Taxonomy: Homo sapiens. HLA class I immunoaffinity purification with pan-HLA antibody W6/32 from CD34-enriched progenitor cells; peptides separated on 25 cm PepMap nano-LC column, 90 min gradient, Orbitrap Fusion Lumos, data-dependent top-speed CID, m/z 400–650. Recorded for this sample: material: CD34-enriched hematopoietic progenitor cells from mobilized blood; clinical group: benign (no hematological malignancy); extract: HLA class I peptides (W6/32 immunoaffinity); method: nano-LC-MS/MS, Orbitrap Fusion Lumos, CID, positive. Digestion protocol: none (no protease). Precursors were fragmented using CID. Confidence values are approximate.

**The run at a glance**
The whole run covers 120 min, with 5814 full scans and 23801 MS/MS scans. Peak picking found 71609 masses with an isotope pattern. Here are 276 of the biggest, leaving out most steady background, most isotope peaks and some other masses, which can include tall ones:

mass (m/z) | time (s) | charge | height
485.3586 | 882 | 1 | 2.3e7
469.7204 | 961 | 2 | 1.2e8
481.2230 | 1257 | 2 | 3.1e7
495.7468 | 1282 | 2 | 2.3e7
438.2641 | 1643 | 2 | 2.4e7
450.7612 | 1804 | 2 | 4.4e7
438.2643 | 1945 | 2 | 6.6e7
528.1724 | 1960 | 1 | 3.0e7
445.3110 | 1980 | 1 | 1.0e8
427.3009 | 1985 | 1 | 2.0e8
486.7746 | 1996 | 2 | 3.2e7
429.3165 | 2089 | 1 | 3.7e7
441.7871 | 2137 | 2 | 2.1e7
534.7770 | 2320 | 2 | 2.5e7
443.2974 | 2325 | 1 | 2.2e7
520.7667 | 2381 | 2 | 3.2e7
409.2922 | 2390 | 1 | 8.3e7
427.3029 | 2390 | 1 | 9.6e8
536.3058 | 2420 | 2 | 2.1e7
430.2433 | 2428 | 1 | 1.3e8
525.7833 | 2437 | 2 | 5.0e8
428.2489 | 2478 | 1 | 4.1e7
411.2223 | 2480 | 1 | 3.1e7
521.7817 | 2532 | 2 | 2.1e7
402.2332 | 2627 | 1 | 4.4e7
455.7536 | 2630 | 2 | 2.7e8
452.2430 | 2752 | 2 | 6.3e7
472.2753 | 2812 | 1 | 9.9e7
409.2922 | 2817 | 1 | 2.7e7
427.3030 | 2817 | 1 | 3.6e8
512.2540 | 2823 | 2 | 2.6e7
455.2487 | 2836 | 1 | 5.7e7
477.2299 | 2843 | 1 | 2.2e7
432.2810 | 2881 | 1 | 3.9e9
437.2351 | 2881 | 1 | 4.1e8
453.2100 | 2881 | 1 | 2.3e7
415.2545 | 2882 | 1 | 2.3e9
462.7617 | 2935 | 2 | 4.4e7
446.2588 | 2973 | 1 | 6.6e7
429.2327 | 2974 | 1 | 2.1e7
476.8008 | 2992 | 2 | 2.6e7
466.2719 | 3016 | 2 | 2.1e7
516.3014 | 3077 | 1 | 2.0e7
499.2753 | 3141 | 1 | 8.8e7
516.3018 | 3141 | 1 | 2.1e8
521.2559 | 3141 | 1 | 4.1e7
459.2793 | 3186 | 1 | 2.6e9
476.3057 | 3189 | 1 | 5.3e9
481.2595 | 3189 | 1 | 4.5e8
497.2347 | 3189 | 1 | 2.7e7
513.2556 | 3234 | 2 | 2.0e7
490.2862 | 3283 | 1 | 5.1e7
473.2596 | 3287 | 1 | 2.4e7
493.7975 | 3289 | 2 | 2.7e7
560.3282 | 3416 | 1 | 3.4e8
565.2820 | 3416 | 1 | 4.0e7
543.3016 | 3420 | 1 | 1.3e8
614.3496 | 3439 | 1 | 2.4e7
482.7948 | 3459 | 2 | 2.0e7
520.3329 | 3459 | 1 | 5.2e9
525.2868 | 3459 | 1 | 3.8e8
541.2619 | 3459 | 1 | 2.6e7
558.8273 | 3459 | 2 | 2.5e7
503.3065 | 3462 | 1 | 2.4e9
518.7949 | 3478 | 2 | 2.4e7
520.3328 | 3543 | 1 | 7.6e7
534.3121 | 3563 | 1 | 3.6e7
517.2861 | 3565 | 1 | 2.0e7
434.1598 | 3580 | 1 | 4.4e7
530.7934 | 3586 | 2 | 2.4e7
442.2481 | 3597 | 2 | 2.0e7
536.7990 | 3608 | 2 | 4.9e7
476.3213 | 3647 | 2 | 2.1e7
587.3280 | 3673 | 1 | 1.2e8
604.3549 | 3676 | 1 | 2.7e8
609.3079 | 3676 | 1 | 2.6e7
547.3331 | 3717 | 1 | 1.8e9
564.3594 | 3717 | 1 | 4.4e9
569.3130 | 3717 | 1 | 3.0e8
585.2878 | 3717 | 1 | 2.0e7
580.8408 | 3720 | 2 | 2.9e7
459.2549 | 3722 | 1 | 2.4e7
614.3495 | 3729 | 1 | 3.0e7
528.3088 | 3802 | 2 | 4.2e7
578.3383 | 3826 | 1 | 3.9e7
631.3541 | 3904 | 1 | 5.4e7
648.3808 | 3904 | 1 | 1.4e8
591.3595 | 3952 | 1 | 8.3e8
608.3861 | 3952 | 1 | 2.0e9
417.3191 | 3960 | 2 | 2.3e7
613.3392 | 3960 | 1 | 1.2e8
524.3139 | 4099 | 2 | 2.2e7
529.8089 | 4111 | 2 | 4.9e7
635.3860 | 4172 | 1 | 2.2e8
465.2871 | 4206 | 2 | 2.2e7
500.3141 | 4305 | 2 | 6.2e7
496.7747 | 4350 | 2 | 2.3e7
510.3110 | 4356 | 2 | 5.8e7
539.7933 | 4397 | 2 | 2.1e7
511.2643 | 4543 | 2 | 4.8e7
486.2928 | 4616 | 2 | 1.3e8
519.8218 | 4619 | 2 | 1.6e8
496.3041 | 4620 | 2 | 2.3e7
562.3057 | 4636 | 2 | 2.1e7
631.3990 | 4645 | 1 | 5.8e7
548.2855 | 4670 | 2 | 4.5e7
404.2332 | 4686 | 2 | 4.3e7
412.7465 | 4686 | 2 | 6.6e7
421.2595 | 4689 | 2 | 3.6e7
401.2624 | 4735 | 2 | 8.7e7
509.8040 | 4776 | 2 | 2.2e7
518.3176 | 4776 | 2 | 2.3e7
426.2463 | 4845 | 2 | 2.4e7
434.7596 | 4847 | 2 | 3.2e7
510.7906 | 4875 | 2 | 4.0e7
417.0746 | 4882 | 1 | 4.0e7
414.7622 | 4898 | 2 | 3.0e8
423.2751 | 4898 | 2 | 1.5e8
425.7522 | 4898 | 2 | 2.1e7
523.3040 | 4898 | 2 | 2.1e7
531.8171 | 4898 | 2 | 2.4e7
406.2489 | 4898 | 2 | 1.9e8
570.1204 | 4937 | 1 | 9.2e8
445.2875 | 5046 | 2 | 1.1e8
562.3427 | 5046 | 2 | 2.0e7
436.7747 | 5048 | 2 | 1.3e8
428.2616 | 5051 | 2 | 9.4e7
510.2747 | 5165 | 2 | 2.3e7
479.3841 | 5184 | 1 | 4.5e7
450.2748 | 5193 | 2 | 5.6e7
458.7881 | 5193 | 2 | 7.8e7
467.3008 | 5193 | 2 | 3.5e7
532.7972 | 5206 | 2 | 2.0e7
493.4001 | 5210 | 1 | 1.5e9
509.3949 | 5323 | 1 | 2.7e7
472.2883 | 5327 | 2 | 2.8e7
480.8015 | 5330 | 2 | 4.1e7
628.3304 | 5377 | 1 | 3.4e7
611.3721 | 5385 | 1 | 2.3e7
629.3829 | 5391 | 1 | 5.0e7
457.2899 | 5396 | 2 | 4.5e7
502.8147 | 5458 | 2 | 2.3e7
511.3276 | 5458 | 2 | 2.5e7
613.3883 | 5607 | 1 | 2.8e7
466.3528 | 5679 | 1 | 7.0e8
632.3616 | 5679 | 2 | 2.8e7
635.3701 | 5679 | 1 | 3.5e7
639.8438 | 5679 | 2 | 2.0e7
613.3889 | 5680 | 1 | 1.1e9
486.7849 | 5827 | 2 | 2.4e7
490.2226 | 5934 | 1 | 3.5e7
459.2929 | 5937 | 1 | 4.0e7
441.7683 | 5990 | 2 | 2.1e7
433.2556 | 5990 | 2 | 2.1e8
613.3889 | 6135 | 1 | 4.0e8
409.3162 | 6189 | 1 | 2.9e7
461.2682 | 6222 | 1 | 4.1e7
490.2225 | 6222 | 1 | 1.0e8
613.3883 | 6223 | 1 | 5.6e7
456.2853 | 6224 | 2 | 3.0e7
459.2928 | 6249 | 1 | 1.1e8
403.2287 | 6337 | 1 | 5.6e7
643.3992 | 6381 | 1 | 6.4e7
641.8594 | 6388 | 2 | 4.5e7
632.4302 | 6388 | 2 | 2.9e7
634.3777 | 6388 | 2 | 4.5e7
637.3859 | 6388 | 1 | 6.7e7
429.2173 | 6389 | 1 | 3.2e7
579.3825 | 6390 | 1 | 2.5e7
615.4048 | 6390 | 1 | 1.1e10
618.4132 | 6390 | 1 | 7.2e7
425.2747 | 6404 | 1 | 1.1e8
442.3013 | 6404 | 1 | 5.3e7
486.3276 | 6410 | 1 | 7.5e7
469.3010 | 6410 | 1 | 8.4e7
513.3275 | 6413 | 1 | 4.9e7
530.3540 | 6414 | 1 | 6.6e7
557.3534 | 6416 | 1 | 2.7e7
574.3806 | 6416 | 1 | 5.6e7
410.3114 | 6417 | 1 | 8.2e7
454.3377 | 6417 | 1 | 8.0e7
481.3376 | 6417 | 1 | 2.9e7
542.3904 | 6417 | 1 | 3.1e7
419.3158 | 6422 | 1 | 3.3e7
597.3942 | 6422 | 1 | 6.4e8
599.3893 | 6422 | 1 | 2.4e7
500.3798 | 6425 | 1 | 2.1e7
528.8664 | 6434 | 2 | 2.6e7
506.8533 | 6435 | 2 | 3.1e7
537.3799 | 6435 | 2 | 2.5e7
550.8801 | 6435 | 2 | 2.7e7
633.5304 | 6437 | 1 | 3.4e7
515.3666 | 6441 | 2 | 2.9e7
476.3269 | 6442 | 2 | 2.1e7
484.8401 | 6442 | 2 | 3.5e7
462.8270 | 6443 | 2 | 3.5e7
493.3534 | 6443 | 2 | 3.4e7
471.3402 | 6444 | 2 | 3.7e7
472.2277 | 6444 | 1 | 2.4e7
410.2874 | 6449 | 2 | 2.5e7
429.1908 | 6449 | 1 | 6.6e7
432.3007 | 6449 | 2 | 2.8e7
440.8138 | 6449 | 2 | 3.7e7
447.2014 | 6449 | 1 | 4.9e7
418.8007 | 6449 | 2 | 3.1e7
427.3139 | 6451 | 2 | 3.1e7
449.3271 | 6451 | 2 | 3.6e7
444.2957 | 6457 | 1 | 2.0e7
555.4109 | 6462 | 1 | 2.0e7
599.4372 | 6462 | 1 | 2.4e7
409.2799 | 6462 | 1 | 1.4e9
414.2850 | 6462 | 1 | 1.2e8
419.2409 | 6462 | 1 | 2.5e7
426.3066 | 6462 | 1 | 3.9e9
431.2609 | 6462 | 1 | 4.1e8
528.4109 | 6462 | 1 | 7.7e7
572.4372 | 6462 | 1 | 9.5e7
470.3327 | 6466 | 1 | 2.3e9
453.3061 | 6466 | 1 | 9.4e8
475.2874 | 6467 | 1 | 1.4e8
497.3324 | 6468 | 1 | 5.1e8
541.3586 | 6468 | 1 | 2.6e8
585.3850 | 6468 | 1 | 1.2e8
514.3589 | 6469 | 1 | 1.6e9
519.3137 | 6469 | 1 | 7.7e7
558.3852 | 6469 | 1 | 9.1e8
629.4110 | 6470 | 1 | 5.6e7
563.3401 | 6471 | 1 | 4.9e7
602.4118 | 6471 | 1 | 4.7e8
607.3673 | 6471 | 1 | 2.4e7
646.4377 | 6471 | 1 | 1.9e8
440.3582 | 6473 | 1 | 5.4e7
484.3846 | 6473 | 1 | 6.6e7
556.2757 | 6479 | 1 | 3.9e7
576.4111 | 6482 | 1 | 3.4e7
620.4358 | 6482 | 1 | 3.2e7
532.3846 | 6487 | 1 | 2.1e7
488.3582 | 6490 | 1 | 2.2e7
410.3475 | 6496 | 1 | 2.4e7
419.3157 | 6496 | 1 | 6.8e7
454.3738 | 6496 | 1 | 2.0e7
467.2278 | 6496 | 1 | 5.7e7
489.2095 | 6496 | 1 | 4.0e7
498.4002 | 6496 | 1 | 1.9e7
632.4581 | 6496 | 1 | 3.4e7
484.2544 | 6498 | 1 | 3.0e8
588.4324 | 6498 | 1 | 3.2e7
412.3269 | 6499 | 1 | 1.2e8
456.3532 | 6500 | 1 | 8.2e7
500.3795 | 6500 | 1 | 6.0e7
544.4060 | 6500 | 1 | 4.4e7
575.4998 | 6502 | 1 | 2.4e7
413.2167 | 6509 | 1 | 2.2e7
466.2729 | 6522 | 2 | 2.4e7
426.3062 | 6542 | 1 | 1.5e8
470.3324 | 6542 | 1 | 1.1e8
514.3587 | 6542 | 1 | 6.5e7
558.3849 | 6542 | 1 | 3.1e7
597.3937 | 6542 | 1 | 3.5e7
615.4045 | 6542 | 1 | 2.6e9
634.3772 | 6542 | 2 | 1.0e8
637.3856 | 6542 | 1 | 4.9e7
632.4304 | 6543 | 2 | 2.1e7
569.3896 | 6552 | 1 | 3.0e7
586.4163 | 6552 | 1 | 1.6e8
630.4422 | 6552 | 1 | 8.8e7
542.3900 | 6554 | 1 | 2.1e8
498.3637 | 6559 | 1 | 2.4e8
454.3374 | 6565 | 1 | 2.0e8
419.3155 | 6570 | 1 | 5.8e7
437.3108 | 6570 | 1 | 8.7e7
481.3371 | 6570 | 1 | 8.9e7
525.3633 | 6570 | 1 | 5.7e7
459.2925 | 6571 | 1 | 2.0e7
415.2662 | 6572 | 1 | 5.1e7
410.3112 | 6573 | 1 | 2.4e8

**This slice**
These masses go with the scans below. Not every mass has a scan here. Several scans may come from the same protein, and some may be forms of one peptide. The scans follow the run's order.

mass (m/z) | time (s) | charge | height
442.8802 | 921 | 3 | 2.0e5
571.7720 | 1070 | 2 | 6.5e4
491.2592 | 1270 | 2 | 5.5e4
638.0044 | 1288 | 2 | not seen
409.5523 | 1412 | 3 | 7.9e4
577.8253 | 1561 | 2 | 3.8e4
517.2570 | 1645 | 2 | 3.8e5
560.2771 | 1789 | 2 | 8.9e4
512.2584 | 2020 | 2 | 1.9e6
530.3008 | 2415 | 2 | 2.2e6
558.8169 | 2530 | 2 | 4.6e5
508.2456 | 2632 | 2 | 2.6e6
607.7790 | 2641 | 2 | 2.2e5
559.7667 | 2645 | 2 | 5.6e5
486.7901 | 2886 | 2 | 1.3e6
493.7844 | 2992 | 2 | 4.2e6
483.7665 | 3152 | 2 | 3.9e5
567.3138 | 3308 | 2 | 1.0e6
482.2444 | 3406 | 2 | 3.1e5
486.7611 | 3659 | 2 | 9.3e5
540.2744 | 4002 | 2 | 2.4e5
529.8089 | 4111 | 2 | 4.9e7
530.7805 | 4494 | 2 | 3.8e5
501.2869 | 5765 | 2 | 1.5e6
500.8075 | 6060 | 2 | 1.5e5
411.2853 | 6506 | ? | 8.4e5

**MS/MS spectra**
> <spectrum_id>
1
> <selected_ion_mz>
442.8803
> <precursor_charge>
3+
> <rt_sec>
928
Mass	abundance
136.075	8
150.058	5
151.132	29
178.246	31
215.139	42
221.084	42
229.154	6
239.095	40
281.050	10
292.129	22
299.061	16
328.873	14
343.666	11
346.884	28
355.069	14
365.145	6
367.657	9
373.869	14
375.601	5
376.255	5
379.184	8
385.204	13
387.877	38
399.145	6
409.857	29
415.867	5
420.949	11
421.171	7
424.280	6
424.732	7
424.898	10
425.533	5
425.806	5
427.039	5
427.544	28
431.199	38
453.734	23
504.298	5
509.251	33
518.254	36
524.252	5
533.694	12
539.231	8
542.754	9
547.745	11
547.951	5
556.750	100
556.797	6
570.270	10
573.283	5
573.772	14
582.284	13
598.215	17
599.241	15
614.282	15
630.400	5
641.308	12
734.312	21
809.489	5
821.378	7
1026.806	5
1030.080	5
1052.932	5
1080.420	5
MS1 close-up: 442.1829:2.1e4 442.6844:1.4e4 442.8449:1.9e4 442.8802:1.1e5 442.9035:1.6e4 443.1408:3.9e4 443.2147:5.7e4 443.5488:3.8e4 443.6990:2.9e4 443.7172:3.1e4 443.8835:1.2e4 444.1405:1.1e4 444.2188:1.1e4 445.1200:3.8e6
First choice: YQEHKASMHPV
Estimated probability: 99%
Next best: n/a
Protein: Leukotriene A-4 hydrolase (LTA4H, P09960)
Labelled peaks:
y2: 215.139
y5: 570.270
y6: 641.308
y7^2+: 385.204
y8^2+: 453.734
y9^2+: 518.254
y10^2+: 582.284
b2: 292.129
b3: 421.171
b5^2+: 343.666
b6^2+: 379.184
b9^2+: 556.750
y9-H2O^2+: 509.251
y10-H2O^2+: 573.283
y10-NH3^2+: 573.772
b9-H2O^2+: 547.745
immonium Y: 136.075

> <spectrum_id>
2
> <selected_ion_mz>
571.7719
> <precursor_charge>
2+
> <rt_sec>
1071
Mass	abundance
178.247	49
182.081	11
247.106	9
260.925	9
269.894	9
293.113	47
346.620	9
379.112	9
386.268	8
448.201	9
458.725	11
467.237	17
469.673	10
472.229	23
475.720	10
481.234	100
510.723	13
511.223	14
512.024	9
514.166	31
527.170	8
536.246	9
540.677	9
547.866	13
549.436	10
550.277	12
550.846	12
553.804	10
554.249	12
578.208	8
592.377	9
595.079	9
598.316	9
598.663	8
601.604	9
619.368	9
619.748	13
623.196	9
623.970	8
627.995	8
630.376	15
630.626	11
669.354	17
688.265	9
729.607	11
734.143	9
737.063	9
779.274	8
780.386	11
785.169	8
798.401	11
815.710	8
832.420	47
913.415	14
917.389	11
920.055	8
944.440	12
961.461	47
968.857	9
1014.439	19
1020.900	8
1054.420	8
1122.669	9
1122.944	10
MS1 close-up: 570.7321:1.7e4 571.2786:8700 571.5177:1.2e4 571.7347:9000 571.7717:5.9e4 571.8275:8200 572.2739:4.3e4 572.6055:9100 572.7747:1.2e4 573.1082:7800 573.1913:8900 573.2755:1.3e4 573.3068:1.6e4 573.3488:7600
First choice: KPKEDAYEY
Estimated probability: 99%
Next best: n/a
Protein: U3 small nucleolar ribonucleoprotein protein MPP10 (MPHOSPH10, O00566)
Labelled peaks:
y1: 182.081
y7: 917.389
y8: 1014.439
b5: 598.316
b6: 669.354
b7: 832.420
b8: 961.461
b8^2+: 481.234
y2-H2O: 293.113
b8-NH3: 944.440
b8-H2O^2+: 472.229

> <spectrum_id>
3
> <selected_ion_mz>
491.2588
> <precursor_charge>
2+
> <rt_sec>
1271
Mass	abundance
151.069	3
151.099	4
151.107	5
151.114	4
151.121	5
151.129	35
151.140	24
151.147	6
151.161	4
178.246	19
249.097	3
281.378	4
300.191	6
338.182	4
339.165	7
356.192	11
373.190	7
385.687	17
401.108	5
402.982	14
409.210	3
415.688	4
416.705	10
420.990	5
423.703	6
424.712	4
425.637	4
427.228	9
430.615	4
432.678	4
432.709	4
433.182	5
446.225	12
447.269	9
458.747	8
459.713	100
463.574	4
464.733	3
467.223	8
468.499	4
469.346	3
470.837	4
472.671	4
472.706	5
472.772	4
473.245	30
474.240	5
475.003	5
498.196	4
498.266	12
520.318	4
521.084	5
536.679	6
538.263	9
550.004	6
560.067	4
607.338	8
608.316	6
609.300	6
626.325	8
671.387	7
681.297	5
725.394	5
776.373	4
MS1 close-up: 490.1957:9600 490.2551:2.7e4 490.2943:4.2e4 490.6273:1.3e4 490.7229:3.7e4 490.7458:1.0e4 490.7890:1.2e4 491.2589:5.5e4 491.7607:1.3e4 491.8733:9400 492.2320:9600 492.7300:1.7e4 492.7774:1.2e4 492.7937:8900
First choice: QQVQAAHSL
Estimated probability: 99%
Next best: n/a
Protein: Protein SFI1 homolog (SFI1, A8K8P3)
Labelled peaks:
y4: 427.228
y5: 498.266
y7: 725.394
b3: 356.192
b6: 626.325
b3-H2O: 338.182
b3-NH3: 339.165
b4-NH3: 467.223
b5-NH3: 538.263
b6-H2O: 608.316
b6-NH3: 609.300
b7-H2O^2+: 373.190
b8-H2O^2+: 416.705

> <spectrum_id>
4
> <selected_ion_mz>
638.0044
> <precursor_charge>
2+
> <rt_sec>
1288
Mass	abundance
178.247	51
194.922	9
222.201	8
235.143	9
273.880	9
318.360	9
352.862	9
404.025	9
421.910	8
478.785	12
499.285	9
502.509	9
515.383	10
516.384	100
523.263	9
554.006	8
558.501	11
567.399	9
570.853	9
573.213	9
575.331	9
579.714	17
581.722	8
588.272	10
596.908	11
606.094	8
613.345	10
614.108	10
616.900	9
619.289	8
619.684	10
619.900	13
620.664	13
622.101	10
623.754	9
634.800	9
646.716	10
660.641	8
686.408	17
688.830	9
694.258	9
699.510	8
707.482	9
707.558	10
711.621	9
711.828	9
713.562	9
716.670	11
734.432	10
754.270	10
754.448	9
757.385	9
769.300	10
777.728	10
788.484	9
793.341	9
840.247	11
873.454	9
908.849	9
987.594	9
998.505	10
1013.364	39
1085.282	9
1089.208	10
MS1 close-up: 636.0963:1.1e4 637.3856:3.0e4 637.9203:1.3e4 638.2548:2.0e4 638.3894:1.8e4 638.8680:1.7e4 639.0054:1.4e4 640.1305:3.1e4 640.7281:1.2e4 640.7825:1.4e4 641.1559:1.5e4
First choice: unknown

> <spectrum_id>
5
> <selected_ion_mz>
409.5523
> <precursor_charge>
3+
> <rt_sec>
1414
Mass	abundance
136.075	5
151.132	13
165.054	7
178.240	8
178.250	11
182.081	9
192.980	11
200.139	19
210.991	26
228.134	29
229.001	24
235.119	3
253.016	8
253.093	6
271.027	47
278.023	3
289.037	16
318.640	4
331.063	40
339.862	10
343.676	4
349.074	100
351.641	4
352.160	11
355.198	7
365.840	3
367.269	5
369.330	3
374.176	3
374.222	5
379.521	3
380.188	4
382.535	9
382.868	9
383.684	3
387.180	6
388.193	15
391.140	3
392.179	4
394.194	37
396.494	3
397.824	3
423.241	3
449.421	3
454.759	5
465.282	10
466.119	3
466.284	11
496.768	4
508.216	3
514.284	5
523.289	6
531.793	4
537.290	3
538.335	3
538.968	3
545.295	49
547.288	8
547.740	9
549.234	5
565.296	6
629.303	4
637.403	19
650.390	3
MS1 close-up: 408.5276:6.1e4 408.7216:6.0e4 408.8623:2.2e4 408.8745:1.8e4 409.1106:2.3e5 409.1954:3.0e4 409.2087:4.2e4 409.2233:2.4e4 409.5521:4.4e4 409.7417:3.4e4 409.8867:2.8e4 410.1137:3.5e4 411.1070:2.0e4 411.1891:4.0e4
First choice: HPLLHRQYY
Estimated probability: 85%
Next best: something unlisted - 15%
Protein: SWI/SNF-related matrix-associated actin-dependent regulator of chromatin subfamily A containing DEAD/H box 1 (SMARCAD1, Q9H4L7)
Labelled peaks:
y1: 182.081
y4: 629.303
y5^2+: 383.684
y7^2+: 496.768
y8^2+: 545.295
b2: 235.119
b8^2+: 523.289
b8-H2O^2+: 514.284
immonium Y: 136.075

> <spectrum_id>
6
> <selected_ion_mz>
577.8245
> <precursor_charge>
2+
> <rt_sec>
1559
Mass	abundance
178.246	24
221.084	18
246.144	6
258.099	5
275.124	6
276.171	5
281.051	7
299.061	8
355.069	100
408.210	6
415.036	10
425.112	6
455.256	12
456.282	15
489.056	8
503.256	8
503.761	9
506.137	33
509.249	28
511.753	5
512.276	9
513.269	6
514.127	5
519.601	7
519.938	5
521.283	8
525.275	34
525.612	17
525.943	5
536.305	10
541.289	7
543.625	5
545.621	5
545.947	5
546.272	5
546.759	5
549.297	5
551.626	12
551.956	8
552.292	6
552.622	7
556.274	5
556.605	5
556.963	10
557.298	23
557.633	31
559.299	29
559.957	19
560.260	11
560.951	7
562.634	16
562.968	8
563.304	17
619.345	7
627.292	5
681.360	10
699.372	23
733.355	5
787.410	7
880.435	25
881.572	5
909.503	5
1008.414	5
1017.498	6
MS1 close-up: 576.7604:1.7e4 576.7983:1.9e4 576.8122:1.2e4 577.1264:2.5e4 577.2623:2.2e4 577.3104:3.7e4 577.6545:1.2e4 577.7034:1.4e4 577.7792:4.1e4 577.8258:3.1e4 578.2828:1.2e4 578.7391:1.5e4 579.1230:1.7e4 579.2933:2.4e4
First choice: NRHKYPLNL
Estimated probability: 90%
Next best: n/a
Protein: Protein lifeguard 4 (TMBIM4, Q9HC24)
Labelled peaks:
y2: 246.144
y4: 456.282
y5: 619.345
b3: 408.210
b4: 536.305
b5: 699.372
b7: 909.503
b7^2+: 455.256
b8^2+: 512.276
b5-H2O: 681.360
b8-NH3^2+: 503.761

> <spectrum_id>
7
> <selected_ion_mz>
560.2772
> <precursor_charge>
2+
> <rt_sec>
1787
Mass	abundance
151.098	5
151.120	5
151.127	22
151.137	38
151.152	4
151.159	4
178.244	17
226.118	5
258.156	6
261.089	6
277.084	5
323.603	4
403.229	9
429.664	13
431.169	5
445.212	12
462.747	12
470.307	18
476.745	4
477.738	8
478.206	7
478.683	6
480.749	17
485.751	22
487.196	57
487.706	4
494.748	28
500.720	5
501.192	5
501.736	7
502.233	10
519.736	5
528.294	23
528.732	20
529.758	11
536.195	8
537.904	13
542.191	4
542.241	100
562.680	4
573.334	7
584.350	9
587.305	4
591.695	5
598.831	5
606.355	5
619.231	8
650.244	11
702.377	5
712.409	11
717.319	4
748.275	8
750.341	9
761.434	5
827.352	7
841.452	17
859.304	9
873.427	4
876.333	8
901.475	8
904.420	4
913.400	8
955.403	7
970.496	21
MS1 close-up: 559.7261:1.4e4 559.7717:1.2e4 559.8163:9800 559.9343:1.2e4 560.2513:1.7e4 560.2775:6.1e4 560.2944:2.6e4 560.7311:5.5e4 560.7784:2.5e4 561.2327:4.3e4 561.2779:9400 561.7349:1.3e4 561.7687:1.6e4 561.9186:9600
First choice: TRVLNQEEM
Estimated probability: 99%
Next best: n/a
Protein: Caspase recruitment domain-containing protein 16 (CARD16, Q5EG05)
Labelled peaks:
y5: 650.244
b2: 258.156
b4: 470.307
b5: 584.350
b6: 712.409
b7: 841.452
b8: 970.496
b8^2+: 485.751
y2-H2O: 261.089
b8-H2O^2+: 476.745
Further peaks fit a co-eluting peptide: FPQEGMHQM[Oxidation]/2 at m/z 560.73, with y3 431.169, b4 502.233, y5 619.231, y6 748.275, b7 827.352, y7 876.333, b8 955.403

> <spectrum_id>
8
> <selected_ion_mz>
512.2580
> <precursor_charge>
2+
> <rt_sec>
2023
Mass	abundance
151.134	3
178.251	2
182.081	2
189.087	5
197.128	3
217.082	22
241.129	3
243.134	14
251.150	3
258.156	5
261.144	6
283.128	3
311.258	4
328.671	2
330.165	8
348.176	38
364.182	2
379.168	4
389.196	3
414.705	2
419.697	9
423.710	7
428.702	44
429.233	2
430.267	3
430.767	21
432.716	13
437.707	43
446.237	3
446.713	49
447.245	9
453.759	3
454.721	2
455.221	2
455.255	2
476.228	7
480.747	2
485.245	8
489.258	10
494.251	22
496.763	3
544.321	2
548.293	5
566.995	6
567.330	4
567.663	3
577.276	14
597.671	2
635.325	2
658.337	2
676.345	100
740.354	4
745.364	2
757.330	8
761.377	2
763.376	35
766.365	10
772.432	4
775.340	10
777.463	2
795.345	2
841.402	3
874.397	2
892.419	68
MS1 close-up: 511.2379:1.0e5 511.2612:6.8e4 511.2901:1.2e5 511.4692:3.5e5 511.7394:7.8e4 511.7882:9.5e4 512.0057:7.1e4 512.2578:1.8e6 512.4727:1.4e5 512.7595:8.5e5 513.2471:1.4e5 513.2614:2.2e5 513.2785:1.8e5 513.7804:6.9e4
First choice: TRMSTVSEL
Estimated probability: 90%
Next best: n/a
Protein: Kinesin-like protein KIF2C (KIF2C, Q99661)
Labelled peaks:
y2: 261.144
y3: 348.176
y4: 447.245
y5: 548.293
y6: 635.325
y7: 766.365
b2: 258.156
b3: 389.196
b4: 476.228
b5: 577.276
b6: 676.345
b7: 763.376
b8: 892.419
b8^2+: 446.713
y2-H2O: 243.134
y3-H2O: 330.165
y4-H2O: 429.233
b2-NH3: 241.129
b6-H2O: 658.337
b7-H2O: 745.364
b8-H2O^2+: 437.707
int(ST): 189.087
int(SE): 217.082

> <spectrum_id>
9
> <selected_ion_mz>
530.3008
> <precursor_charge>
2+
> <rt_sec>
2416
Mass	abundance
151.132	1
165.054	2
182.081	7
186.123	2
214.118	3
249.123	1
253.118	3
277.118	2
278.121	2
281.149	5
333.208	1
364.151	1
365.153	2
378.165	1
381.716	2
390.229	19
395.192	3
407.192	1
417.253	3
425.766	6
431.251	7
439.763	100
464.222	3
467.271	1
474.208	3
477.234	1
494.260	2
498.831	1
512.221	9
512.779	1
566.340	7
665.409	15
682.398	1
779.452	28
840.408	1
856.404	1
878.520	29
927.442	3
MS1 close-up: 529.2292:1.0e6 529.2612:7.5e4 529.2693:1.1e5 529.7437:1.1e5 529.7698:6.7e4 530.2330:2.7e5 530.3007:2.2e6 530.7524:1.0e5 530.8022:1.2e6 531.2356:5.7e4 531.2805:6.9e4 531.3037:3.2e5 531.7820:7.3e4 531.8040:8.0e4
First choice: RPVNVVNVY
Estimated probability: 99%
Next best: n/a
Protein: Cell division control protein 45 homolog (CDC45, O75419)
Labelled peaks:
y1: 182.081
y2: 281.149
y3: 395.192
y4: 494.260
b4: 467.271
b5: 566.340
b6: 665.409
b6^2+: 333.208
b7: 779.452
b7^2+: 390.229
b8: 878.520
b8^2+: 439.763
y3-NH3: 378.165
y4-NH3: 477.234
b7-NH3^2+: 381.716
b8-NH3^2+: 431.251
int(VN-CO): 186.123
int(VN): 214.118

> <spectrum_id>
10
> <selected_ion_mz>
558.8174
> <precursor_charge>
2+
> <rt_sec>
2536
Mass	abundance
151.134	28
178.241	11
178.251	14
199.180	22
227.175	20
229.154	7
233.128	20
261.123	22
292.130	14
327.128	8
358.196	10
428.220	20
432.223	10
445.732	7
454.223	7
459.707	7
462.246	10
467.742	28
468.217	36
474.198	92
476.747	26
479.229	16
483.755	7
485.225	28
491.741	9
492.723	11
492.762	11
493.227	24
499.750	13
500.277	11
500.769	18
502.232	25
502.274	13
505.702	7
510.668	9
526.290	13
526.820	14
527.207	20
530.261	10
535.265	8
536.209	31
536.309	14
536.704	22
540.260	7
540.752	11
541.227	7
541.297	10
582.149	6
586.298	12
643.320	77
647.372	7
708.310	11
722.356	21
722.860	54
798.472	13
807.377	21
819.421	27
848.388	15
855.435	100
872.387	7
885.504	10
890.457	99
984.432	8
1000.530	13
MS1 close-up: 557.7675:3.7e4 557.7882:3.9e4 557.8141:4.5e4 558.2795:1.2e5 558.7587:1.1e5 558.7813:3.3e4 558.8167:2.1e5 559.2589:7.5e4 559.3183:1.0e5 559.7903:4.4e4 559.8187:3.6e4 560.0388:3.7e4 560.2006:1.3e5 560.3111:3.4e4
First choice: LLAGDKSLSNV
Estimated probability: 99%
Next best: n/a
Protein: Leukotriene A-4 hydrolase (LTA4H, P09960)
Labelled peaks:
y6: 647.372
y8: 819.421
y9: 890.457
y9^2+: 445.732
y10^2+: 502.274
b2: 227.175
b8: 798.472
b9: 885.504
b10^2+: 500.277
a2: 199.180

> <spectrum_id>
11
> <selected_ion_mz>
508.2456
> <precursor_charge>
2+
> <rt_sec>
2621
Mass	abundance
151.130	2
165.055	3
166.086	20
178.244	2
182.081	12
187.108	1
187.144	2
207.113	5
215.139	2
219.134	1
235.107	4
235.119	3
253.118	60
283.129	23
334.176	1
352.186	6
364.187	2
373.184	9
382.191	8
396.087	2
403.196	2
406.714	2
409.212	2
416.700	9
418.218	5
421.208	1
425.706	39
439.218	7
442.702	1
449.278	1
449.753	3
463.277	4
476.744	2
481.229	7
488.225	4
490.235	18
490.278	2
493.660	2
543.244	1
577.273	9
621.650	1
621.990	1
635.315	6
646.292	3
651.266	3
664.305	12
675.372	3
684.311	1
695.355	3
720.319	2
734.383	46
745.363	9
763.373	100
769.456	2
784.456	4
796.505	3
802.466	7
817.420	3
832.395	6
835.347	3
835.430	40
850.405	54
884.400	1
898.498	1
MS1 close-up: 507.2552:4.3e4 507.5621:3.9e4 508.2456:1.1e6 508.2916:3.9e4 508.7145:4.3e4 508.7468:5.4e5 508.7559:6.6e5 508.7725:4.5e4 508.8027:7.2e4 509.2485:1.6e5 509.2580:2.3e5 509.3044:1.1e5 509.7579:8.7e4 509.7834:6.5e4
First choice: HPDGVASVSF
Estimated probability: 80%
Next best: RSFEGSVSF - 15%
Protein: 17S U2 SnRNP complex component HTATSF1 (HTATSF1, O43719), if the peptide is right
Labelled peaks, assuming the first:
y1: 166.086
y2: 253.118
y3: 352.186
y4: 439.218
b2: 235.119
b6: 577.273
b7: 664.305
b8: 763.373
b8^2+: 382.191
b9: 850.405
b9^2+: 425.706
y2-H2O: 235.107
y3-H2O: 334.176
y4-H2O: 421.208
b5-H2O: 488.225
b7-H2O: 646.292
b8-H2O: 745.363
b8-H2O^2+: 373.184
b9-H2O: 832.395
b9-H2O^2+: 416.700
int(SV): 187.108

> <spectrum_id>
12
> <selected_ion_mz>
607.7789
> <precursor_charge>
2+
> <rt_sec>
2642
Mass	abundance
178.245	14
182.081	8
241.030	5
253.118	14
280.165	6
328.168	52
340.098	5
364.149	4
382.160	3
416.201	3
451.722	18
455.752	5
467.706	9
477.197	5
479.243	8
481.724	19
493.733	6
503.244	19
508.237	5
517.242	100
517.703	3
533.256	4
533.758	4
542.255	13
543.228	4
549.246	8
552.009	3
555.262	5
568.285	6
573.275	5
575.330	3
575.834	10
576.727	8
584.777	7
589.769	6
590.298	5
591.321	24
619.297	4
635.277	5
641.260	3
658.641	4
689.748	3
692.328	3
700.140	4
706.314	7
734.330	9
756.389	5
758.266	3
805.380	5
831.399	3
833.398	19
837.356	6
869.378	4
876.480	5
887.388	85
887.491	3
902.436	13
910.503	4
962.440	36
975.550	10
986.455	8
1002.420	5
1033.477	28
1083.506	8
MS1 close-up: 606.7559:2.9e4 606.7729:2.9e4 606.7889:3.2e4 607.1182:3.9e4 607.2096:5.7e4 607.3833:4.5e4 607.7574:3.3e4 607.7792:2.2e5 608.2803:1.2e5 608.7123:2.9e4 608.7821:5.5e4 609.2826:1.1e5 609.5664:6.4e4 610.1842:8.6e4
First choice: MPVPGHDVEAY
Estimated probability: 99%
Next best: n/a
Protein: Proton-transporting V-type ATPase complex assembly regulator TMEM9 (TMEM9, Q9P0T7)
Labelled peaks:
y1: 182.081
y2: 253.118
y3: 382.160
y8: 887.388
y9: 986.455
y9^2+: 493.733
y10: 1083.506
y10^2+: 542.255
b3: 328.168
b6: 619.297
b7: 734.330
b8: 833.398
b9: 962.440
b9^2+: 481.724
b10: 1033.477
b10^2+: 517.242
y3-H2O: 364.149
y8-H2O: 869.378
y10-H2O^2+: 533.256
b10-H2O^2+: 508.237
int(PGHDVE): 635.277
y10-H2O^2+ 13C: 533.758

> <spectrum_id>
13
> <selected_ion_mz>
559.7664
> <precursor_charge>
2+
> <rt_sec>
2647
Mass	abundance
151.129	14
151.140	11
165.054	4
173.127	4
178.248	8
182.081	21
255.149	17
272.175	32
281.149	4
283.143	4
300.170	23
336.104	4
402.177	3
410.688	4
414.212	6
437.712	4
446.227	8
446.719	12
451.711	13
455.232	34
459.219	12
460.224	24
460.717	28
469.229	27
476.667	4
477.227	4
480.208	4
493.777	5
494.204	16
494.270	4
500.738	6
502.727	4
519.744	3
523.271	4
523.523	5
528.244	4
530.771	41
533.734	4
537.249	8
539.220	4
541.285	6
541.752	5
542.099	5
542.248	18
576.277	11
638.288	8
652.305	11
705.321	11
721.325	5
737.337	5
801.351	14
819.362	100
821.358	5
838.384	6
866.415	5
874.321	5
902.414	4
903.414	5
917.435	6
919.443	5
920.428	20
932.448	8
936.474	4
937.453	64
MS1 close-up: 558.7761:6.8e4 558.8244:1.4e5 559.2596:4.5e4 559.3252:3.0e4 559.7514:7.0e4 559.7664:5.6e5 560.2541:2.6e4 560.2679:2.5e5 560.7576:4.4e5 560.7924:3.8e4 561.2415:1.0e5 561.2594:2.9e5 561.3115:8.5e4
First choice: WLNEGHTVY
Estimated probability: 99%
Next best: n/a
Protein: Leukotriene A-4 hydrolase (LTA4H, P09960)
Labelled peaks:
y1: 182.081
y2: 281.149
y5: 576.277
y6: 705.321
y7: 819.362
y8: 932.448
b2: 300.170
b3: 414.212
b6: 737.337
b7: 838.384
b8: 937.453
b8^2+: 469.229
y7-H2O: 801.351
b7-NH3: 821.358
b7-H2O^2+: 410.688
b8-H2O: 919.443
b8-NH3: 920.428
b8-H2O^2+: 460.224
b8-NH3^2+: 460.717
a2: 272.175

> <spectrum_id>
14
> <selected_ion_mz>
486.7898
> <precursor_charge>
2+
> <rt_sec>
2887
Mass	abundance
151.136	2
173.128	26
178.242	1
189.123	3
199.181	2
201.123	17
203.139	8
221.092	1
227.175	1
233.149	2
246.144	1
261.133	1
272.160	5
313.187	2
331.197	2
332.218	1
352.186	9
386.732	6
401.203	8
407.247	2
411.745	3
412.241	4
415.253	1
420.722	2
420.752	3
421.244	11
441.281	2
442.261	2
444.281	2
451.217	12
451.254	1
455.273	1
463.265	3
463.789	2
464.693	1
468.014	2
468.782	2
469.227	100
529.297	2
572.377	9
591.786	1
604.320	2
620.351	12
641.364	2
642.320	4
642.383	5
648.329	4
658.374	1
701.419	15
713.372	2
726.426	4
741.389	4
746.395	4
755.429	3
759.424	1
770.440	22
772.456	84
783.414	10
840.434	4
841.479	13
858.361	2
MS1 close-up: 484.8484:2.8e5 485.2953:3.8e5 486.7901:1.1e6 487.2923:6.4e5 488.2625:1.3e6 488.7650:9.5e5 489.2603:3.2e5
First choice: SLAEKIQAL
Estimated probability: 99%
Next best: n/a
Protein: Ankyrin repeat and SOCS box protein 6 (ASB6, Q9NWX5)
Labelled peaks:
y2: 203.139
y3: 331.197
y4: 444.281
y5: 572.377
y6: 701.419
y7: 772.456
y7^2+: 386.732
b2: 201.123
b3: 272.160
b4: 401.203
b5: 529.297
b6: 642.383
b7: 770.440
b8: 841.479
b8^2+: 421.244
y3-H2O: 313.187
y7-NH3: 755.429
b8-H2O^2+: 412.241
a2: 173.128
int(KIQA): 441.281

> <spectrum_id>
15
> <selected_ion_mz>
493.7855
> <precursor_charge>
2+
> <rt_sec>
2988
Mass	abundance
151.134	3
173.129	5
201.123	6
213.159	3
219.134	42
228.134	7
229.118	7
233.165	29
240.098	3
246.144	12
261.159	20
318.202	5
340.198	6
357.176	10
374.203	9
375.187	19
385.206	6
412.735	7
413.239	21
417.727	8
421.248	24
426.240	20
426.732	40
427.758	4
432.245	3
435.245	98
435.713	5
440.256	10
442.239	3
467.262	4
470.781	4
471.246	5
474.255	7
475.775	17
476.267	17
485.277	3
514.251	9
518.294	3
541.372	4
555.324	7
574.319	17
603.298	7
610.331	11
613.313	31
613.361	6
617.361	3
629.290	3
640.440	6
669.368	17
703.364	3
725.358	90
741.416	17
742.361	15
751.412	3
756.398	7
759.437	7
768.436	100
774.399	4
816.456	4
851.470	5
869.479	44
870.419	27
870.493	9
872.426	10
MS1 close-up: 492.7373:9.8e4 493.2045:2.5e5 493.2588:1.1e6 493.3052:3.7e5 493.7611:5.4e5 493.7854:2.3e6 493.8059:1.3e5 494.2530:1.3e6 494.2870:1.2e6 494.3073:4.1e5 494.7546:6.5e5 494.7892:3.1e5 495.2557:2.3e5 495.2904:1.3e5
First choice: GLDRLNVTV
Estimated probability: 99%
Next best: n/a
Protein: Hexokinase-1 (HK1, P19367)
Labelled peaks:
y2: 219.134
y3: 318.202
y4: 432.245
y7: 816.456
b4: 442.239
b5: 555.324
b6: 669.368
b7: 768.436
b8: 869.479
b8^2+: 435.245
y2-H2O: 201.123
b7-NH3: 751.412
b8-H2O: 851.470
b8-H2O^2+: 426.240
b8-NH3^2+: 426.732
int(LN): 228.134
int(LD): 229.118
Further peaks fit a co-eluting peptide: ALAEEVEQV/2 at m/z 494.25, with y2 246.144, y3 375.187, b4 385.206, y4 474.255, b5 514.251, y5 603.298, b7 742.361, b8 870.419

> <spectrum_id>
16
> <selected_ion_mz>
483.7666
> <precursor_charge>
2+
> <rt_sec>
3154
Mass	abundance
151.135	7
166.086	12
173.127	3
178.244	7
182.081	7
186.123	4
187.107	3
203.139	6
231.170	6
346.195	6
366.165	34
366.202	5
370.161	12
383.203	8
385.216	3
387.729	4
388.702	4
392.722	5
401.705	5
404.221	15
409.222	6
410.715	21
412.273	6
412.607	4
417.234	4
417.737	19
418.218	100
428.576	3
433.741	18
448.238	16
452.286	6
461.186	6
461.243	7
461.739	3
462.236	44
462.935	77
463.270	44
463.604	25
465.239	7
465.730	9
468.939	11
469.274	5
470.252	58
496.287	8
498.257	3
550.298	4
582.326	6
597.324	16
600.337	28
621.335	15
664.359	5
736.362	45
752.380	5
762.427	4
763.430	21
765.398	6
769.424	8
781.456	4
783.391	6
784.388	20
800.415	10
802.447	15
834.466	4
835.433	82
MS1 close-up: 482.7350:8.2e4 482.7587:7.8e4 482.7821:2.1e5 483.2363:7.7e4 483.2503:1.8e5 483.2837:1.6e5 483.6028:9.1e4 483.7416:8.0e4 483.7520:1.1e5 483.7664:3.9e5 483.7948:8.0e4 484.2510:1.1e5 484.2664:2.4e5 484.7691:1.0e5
First choice: VHAELADVL
Estimated probability: 55%
Next best: DHLLAADVL - 20%; something unlisted - 25%
Protein: T-complex protein 1 subunit zeta (CCT6A, P40227) (or a close relative), if the peptide is right
Labelled peaks, assuming the first:
y2: 231.170
y3: 346.195
y4: 417.234
b5: 550.298
b6: 621.335
b7: 736.362
b8: 835.433
b8^2+: 418.218

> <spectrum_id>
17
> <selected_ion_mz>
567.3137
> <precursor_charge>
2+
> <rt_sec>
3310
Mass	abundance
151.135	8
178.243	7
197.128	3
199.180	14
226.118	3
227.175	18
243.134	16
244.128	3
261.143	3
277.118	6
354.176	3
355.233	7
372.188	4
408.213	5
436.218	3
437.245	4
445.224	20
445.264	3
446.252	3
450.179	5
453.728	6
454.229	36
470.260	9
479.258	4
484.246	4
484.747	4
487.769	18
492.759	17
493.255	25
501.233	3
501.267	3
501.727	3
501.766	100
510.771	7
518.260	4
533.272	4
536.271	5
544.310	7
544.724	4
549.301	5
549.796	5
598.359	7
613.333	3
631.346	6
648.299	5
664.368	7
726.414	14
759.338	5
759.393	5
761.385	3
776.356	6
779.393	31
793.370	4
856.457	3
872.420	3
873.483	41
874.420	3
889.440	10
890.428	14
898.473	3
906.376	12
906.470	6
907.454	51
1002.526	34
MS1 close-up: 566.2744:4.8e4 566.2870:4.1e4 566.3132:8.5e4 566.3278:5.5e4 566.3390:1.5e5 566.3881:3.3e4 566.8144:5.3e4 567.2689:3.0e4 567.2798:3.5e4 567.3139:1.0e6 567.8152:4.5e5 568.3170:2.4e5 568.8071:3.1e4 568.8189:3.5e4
First choice: LLQDKQFEL
Estimated probability: 99%
Next best: n/a
Protein: Vam6/Vps39-like protein (VPS39, Q96JC1)
Labelled peaks:
y2: 261.143
y3: 408.213
y4: 536.271
y5: 664.368
y6: 779.393
y7: 907.454
y7^2+: 454.229
y8^2+: 510.771
b2: 227.175
b3: 355.233
b4: 470.260
b5: 598.359
b6: 726.414
b7: 873.483
b7^2+: 437.245
b8: 1002.526
b8^2+: 501.766
y2-H2O: 243.134
y4-H2O: 518.260
y6-H2O: 761.385
y7-H2O: 889.440
y7-NH3: 890.428
y7-H2O^2+: 445.224
b7-NH3: 856.457
b8-H2O^2+: 492.759
b8-NH3^2+: 493.255
a2: 199.180
int(DK): 244.128
int(FE): 277.118
int(QDK): 372.188
int(KQFE): 533.272

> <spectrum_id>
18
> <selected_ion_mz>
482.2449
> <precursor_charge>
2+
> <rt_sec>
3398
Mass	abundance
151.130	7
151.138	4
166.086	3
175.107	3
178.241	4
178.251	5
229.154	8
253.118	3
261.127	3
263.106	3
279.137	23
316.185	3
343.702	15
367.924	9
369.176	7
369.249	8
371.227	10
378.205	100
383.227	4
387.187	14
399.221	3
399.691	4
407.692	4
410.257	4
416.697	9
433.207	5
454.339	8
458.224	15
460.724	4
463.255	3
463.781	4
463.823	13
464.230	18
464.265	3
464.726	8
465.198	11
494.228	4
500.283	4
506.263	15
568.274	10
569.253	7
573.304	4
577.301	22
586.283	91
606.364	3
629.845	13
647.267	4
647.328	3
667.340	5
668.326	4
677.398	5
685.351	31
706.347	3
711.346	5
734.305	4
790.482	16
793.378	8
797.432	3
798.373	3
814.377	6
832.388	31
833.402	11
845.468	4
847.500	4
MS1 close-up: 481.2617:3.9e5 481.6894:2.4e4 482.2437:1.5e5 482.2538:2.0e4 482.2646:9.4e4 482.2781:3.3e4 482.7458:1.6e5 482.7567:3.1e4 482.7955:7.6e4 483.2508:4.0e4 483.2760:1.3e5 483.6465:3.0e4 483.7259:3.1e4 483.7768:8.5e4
First choice: GLSEAQVM[Oxidation]L
Estimated probability: 95%
Next best: n/a
Protein: Kinesin light chain 4 (KLC4, Q9NSK0)
Labelled peaks:
y2: 279.137
y3: 378.205
y4: 506.263
y5: 577.301
y6: 706.347
y7: 793.378
b4: 387.187
b5: 458.224
b6: 586.283
b7: 685.351
b8: 832.388
y2-H2O: 261.127
b4-H2O: 369.176
b6-H2O: 568.274
b6-NH3: 569.253
b7-H2O: 667.340
b7-NH3: 668.326
b8-H2O: 814.377

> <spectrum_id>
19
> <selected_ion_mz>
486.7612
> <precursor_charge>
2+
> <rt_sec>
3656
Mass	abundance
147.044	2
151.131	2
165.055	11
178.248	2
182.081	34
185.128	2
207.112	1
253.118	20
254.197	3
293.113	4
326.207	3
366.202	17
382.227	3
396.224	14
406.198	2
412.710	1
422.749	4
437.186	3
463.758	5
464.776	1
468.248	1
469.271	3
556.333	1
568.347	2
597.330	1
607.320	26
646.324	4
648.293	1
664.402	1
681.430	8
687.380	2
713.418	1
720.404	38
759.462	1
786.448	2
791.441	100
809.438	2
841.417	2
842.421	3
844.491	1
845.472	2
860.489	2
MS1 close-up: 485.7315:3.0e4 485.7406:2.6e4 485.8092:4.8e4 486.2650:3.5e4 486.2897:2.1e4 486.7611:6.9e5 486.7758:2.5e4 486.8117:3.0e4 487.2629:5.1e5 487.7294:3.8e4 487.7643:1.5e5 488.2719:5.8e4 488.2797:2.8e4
First choice: DAVHAILAY
Estimated probability: 99%
Next best: n/a
Protein: Uncharacterized protein C3orf38 (C3orf38, Q5JPI3)
Labelled peaks:
y1: 182.081
y2: 253.118
y3: 366.202
y6: 687.380
y7: 786.448
b6: 607.320
b7: 720.404
b8: 791.441
b8^2+: 396.224
int(AI): 185.128

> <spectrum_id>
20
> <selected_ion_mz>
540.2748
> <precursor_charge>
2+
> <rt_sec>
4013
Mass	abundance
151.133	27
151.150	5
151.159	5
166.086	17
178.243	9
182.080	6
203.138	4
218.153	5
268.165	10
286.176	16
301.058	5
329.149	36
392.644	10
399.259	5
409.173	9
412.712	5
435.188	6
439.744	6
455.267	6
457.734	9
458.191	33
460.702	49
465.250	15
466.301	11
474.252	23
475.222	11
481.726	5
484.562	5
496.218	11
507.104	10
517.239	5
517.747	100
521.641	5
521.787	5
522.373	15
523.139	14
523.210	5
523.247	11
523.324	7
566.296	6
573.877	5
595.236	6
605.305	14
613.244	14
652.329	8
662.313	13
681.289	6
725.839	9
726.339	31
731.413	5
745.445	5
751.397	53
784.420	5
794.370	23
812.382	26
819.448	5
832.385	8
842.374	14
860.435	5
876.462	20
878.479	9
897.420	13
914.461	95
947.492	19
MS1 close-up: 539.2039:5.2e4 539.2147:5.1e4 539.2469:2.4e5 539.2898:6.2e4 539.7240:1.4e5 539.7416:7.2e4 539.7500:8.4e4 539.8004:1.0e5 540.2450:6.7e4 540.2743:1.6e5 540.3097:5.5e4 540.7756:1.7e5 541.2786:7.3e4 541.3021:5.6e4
First choice: APVPTGEVYF
Estimated probability: 90%
Next best: n/a
Protein: Calnexin (CANX, P27824)
Labelled peaks:
y1: 166.086
y2: 329.149
y7: 812.382
b3: 268.165
b7: 652.329
b8: 751.397
b9: 914.461
y7-H2O: 794.370

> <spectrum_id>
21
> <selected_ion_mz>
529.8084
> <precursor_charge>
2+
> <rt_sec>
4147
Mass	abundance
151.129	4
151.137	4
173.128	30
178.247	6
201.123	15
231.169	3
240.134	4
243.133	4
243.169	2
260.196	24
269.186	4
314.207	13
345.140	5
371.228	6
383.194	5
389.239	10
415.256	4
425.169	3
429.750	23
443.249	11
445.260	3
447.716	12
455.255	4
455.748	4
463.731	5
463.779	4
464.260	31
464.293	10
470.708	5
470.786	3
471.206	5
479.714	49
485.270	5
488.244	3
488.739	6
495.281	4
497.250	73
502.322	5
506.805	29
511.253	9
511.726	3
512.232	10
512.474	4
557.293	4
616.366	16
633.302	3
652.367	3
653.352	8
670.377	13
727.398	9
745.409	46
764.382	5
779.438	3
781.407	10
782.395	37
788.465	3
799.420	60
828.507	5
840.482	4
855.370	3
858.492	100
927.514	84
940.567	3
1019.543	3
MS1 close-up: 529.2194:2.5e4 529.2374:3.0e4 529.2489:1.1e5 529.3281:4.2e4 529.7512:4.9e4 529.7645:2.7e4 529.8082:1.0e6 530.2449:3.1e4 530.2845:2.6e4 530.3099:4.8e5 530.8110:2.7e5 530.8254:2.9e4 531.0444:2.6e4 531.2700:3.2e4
First choice: SLLENLEKI
Estimated probability: 90%
Next best: n/a
Protein: Heterogeneous nuclear ribonucleoprotein C-like 1 (HNRNPCL1, O60812) (or a close relative)
Labelled peaks:
y2: 260.196
y3: 389.239
y4: 502.322
y5: 616.366
y6: 745.409
y7: 858.492
y7^2+: 429.750
b2: 201.123
b3: 314.207
b4: 443.249
b5: 557.293
b6: 670.377
b7: 799.420
b8: 927.514
b8^2+: 464.260
y2-NH3: 243.169
y3-H2O: 371.228
y6-H2O: 727.398
y7-H2O: 840.482
b6-H2O: 652.367
b6-NH3: 653.352
b7-H2O: 781.407
b7-NH3: 782.395
b8-H2O^2+: 455.255
b8-NH3^2+: 455.748
a2: 173.128
a4: 415.256
int(LE): 243.133
int(NLEK): 485.270

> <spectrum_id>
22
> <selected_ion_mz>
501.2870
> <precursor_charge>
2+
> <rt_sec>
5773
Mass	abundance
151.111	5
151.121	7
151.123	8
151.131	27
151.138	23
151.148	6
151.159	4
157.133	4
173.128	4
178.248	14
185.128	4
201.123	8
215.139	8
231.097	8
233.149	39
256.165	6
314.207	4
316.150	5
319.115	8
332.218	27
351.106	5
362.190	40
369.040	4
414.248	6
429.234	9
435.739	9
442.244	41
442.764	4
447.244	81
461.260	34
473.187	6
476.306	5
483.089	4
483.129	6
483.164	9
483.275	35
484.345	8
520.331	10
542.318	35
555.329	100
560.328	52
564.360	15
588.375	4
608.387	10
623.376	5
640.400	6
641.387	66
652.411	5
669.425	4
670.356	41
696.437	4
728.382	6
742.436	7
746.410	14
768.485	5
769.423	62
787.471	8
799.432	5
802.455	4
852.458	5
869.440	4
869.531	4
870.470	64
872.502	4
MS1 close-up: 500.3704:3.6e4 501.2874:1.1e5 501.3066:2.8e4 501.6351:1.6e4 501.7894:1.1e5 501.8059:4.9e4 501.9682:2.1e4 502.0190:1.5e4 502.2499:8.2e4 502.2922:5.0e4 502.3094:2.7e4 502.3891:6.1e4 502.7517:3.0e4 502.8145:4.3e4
First choice: ALAWLDVTL
Estimated probability: 99%
Next best: n/a
Protein: GTPase IMAP family member 6 (GIMAP6, Q6P9H5)
Labelled peaks:
y2: 233.149
y3: 332.218
y4: 447.244
y5: 560.328
y6: 746.410
b2: 185.128
b3: 256.165
b4: 442.244
b5: 555.329
b6: 670.356
b7: 769.423
b8: 870.470
y2-H2O: 215.139
y3-H2O: 314.207
y4-H2O: 429.234
y5-H2O: 542.318
y7-H2O: 799.432
b8-H2O: 852.458
a2: 157.133
a4: 414.248
int(DVT): 316.150
Further peaks fit a co-eluting peptide: SLIDIVTEI/2 at m/z 501.79, with b2 201.123, y3 362.190, y4 461.260, b6 641.387, b7 742.436, y7 802.455

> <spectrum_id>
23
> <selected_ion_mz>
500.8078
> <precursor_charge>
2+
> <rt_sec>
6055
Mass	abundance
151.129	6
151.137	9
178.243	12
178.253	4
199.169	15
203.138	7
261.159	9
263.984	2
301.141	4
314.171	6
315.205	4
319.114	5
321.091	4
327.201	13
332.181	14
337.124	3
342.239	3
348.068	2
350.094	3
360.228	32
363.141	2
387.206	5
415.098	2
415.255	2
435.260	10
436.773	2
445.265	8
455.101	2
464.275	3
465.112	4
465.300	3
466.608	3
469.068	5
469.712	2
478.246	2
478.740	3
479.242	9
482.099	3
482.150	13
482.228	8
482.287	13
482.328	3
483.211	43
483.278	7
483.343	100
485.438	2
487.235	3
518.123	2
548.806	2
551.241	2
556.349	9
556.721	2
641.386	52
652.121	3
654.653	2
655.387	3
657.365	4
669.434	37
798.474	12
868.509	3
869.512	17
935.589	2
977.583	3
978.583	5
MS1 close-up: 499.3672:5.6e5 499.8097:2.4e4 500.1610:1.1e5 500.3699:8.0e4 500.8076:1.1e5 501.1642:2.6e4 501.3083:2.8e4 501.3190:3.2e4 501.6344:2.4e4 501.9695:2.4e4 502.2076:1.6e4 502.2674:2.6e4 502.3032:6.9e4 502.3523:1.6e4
First choice: FLVPVLEAL
Estimated probability: 99%
Next best: n/a
Protein: Probable ATP-dependent RNA helicase DDX10 (DDX10, Q13206)
Labelled peaks:
y2: 203.138
y3: 332.181
y4: 445.265
y6: 641.386
b2: 261.159
b3: 360.228
b5: 556.349
b6: 669.434
b7: 798.474
b8: 869.512
y3-H2O: 314.171

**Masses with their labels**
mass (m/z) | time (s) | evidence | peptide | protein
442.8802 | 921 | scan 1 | YQEHKASMHPV | LTA4H
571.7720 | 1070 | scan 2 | KPKEDAYEY | MPHOSPH10
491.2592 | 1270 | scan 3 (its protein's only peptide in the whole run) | QQVQAAHSL | SFI1 (rests on one peptide)
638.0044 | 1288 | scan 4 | unlabelled | -
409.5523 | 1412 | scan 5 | HPLLHRQYY | SMARCAD1
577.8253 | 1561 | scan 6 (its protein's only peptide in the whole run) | NRHKYPLNL | TMBIM4 (rests on one peptide)
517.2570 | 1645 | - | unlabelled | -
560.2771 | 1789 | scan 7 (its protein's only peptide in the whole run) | TRVLNQEEM | CARD16 (rests on one peptide)
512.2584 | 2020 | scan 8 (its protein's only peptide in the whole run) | TRMSTVSEL | KIF2C (rests on one peptide)
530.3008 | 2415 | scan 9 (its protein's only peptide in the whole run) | RPVNVVNVY | CDC45 (rests on one peptide)
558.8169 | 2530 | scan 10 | LLAGDKSLSNV | LTA4H
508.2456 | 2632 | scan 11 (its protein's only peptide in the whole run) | HPDGVASVSF (uncertain) | HTATSF1, if the peptide is right (rests on one peptide)
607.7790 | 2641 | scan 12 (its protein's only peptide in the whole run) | MPVPGHDVEAY | TMEM9 (rests on one peptide)
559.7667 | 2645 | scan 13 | WLNEGHTVY | LTA4H
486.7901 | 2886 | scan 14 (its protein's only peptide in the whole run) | SLAEKIQAL | ASB6 (rests on one peptide)
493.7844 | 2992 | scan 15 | GLDRLNVTV | HK1
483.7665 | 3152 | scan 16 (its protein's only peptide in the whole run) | VHAELADVL (uncertain) | CCT6A (or a close relative), if the peptide is right (rests on one peptide)
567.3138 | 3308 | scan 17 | LLQDKQFEL | VPS39
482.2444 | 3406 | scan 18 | GLSEAQVM[Oxidation]L | KLC4
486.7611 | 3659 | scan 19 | DAVHAILAY | C3orf38
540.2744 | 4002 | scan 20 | APVPTGEVYF | CANX
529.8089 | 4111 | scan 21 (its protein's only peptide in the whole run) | SLLENLEKI | HNRNPCL1 (or a close relative) (rests on one peptide)
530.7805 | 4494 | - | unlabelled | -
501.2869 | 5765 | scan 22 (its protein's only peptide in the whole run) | ALAWLDVTL | GIMAP6 (rests on one peptide)
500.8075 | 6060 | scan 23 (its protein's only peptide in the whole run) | FLVPVLEAL | DDX10 (rests on one peptide)
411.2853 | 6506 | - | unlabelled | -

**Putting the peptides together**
- Scans 1, 10 and 13: 3 peptides of Leukotriene A-4 hydrolase (LTA4H, P09960). These scans cover residues 283-293, 316-324 and 589-599 of its 611 residues.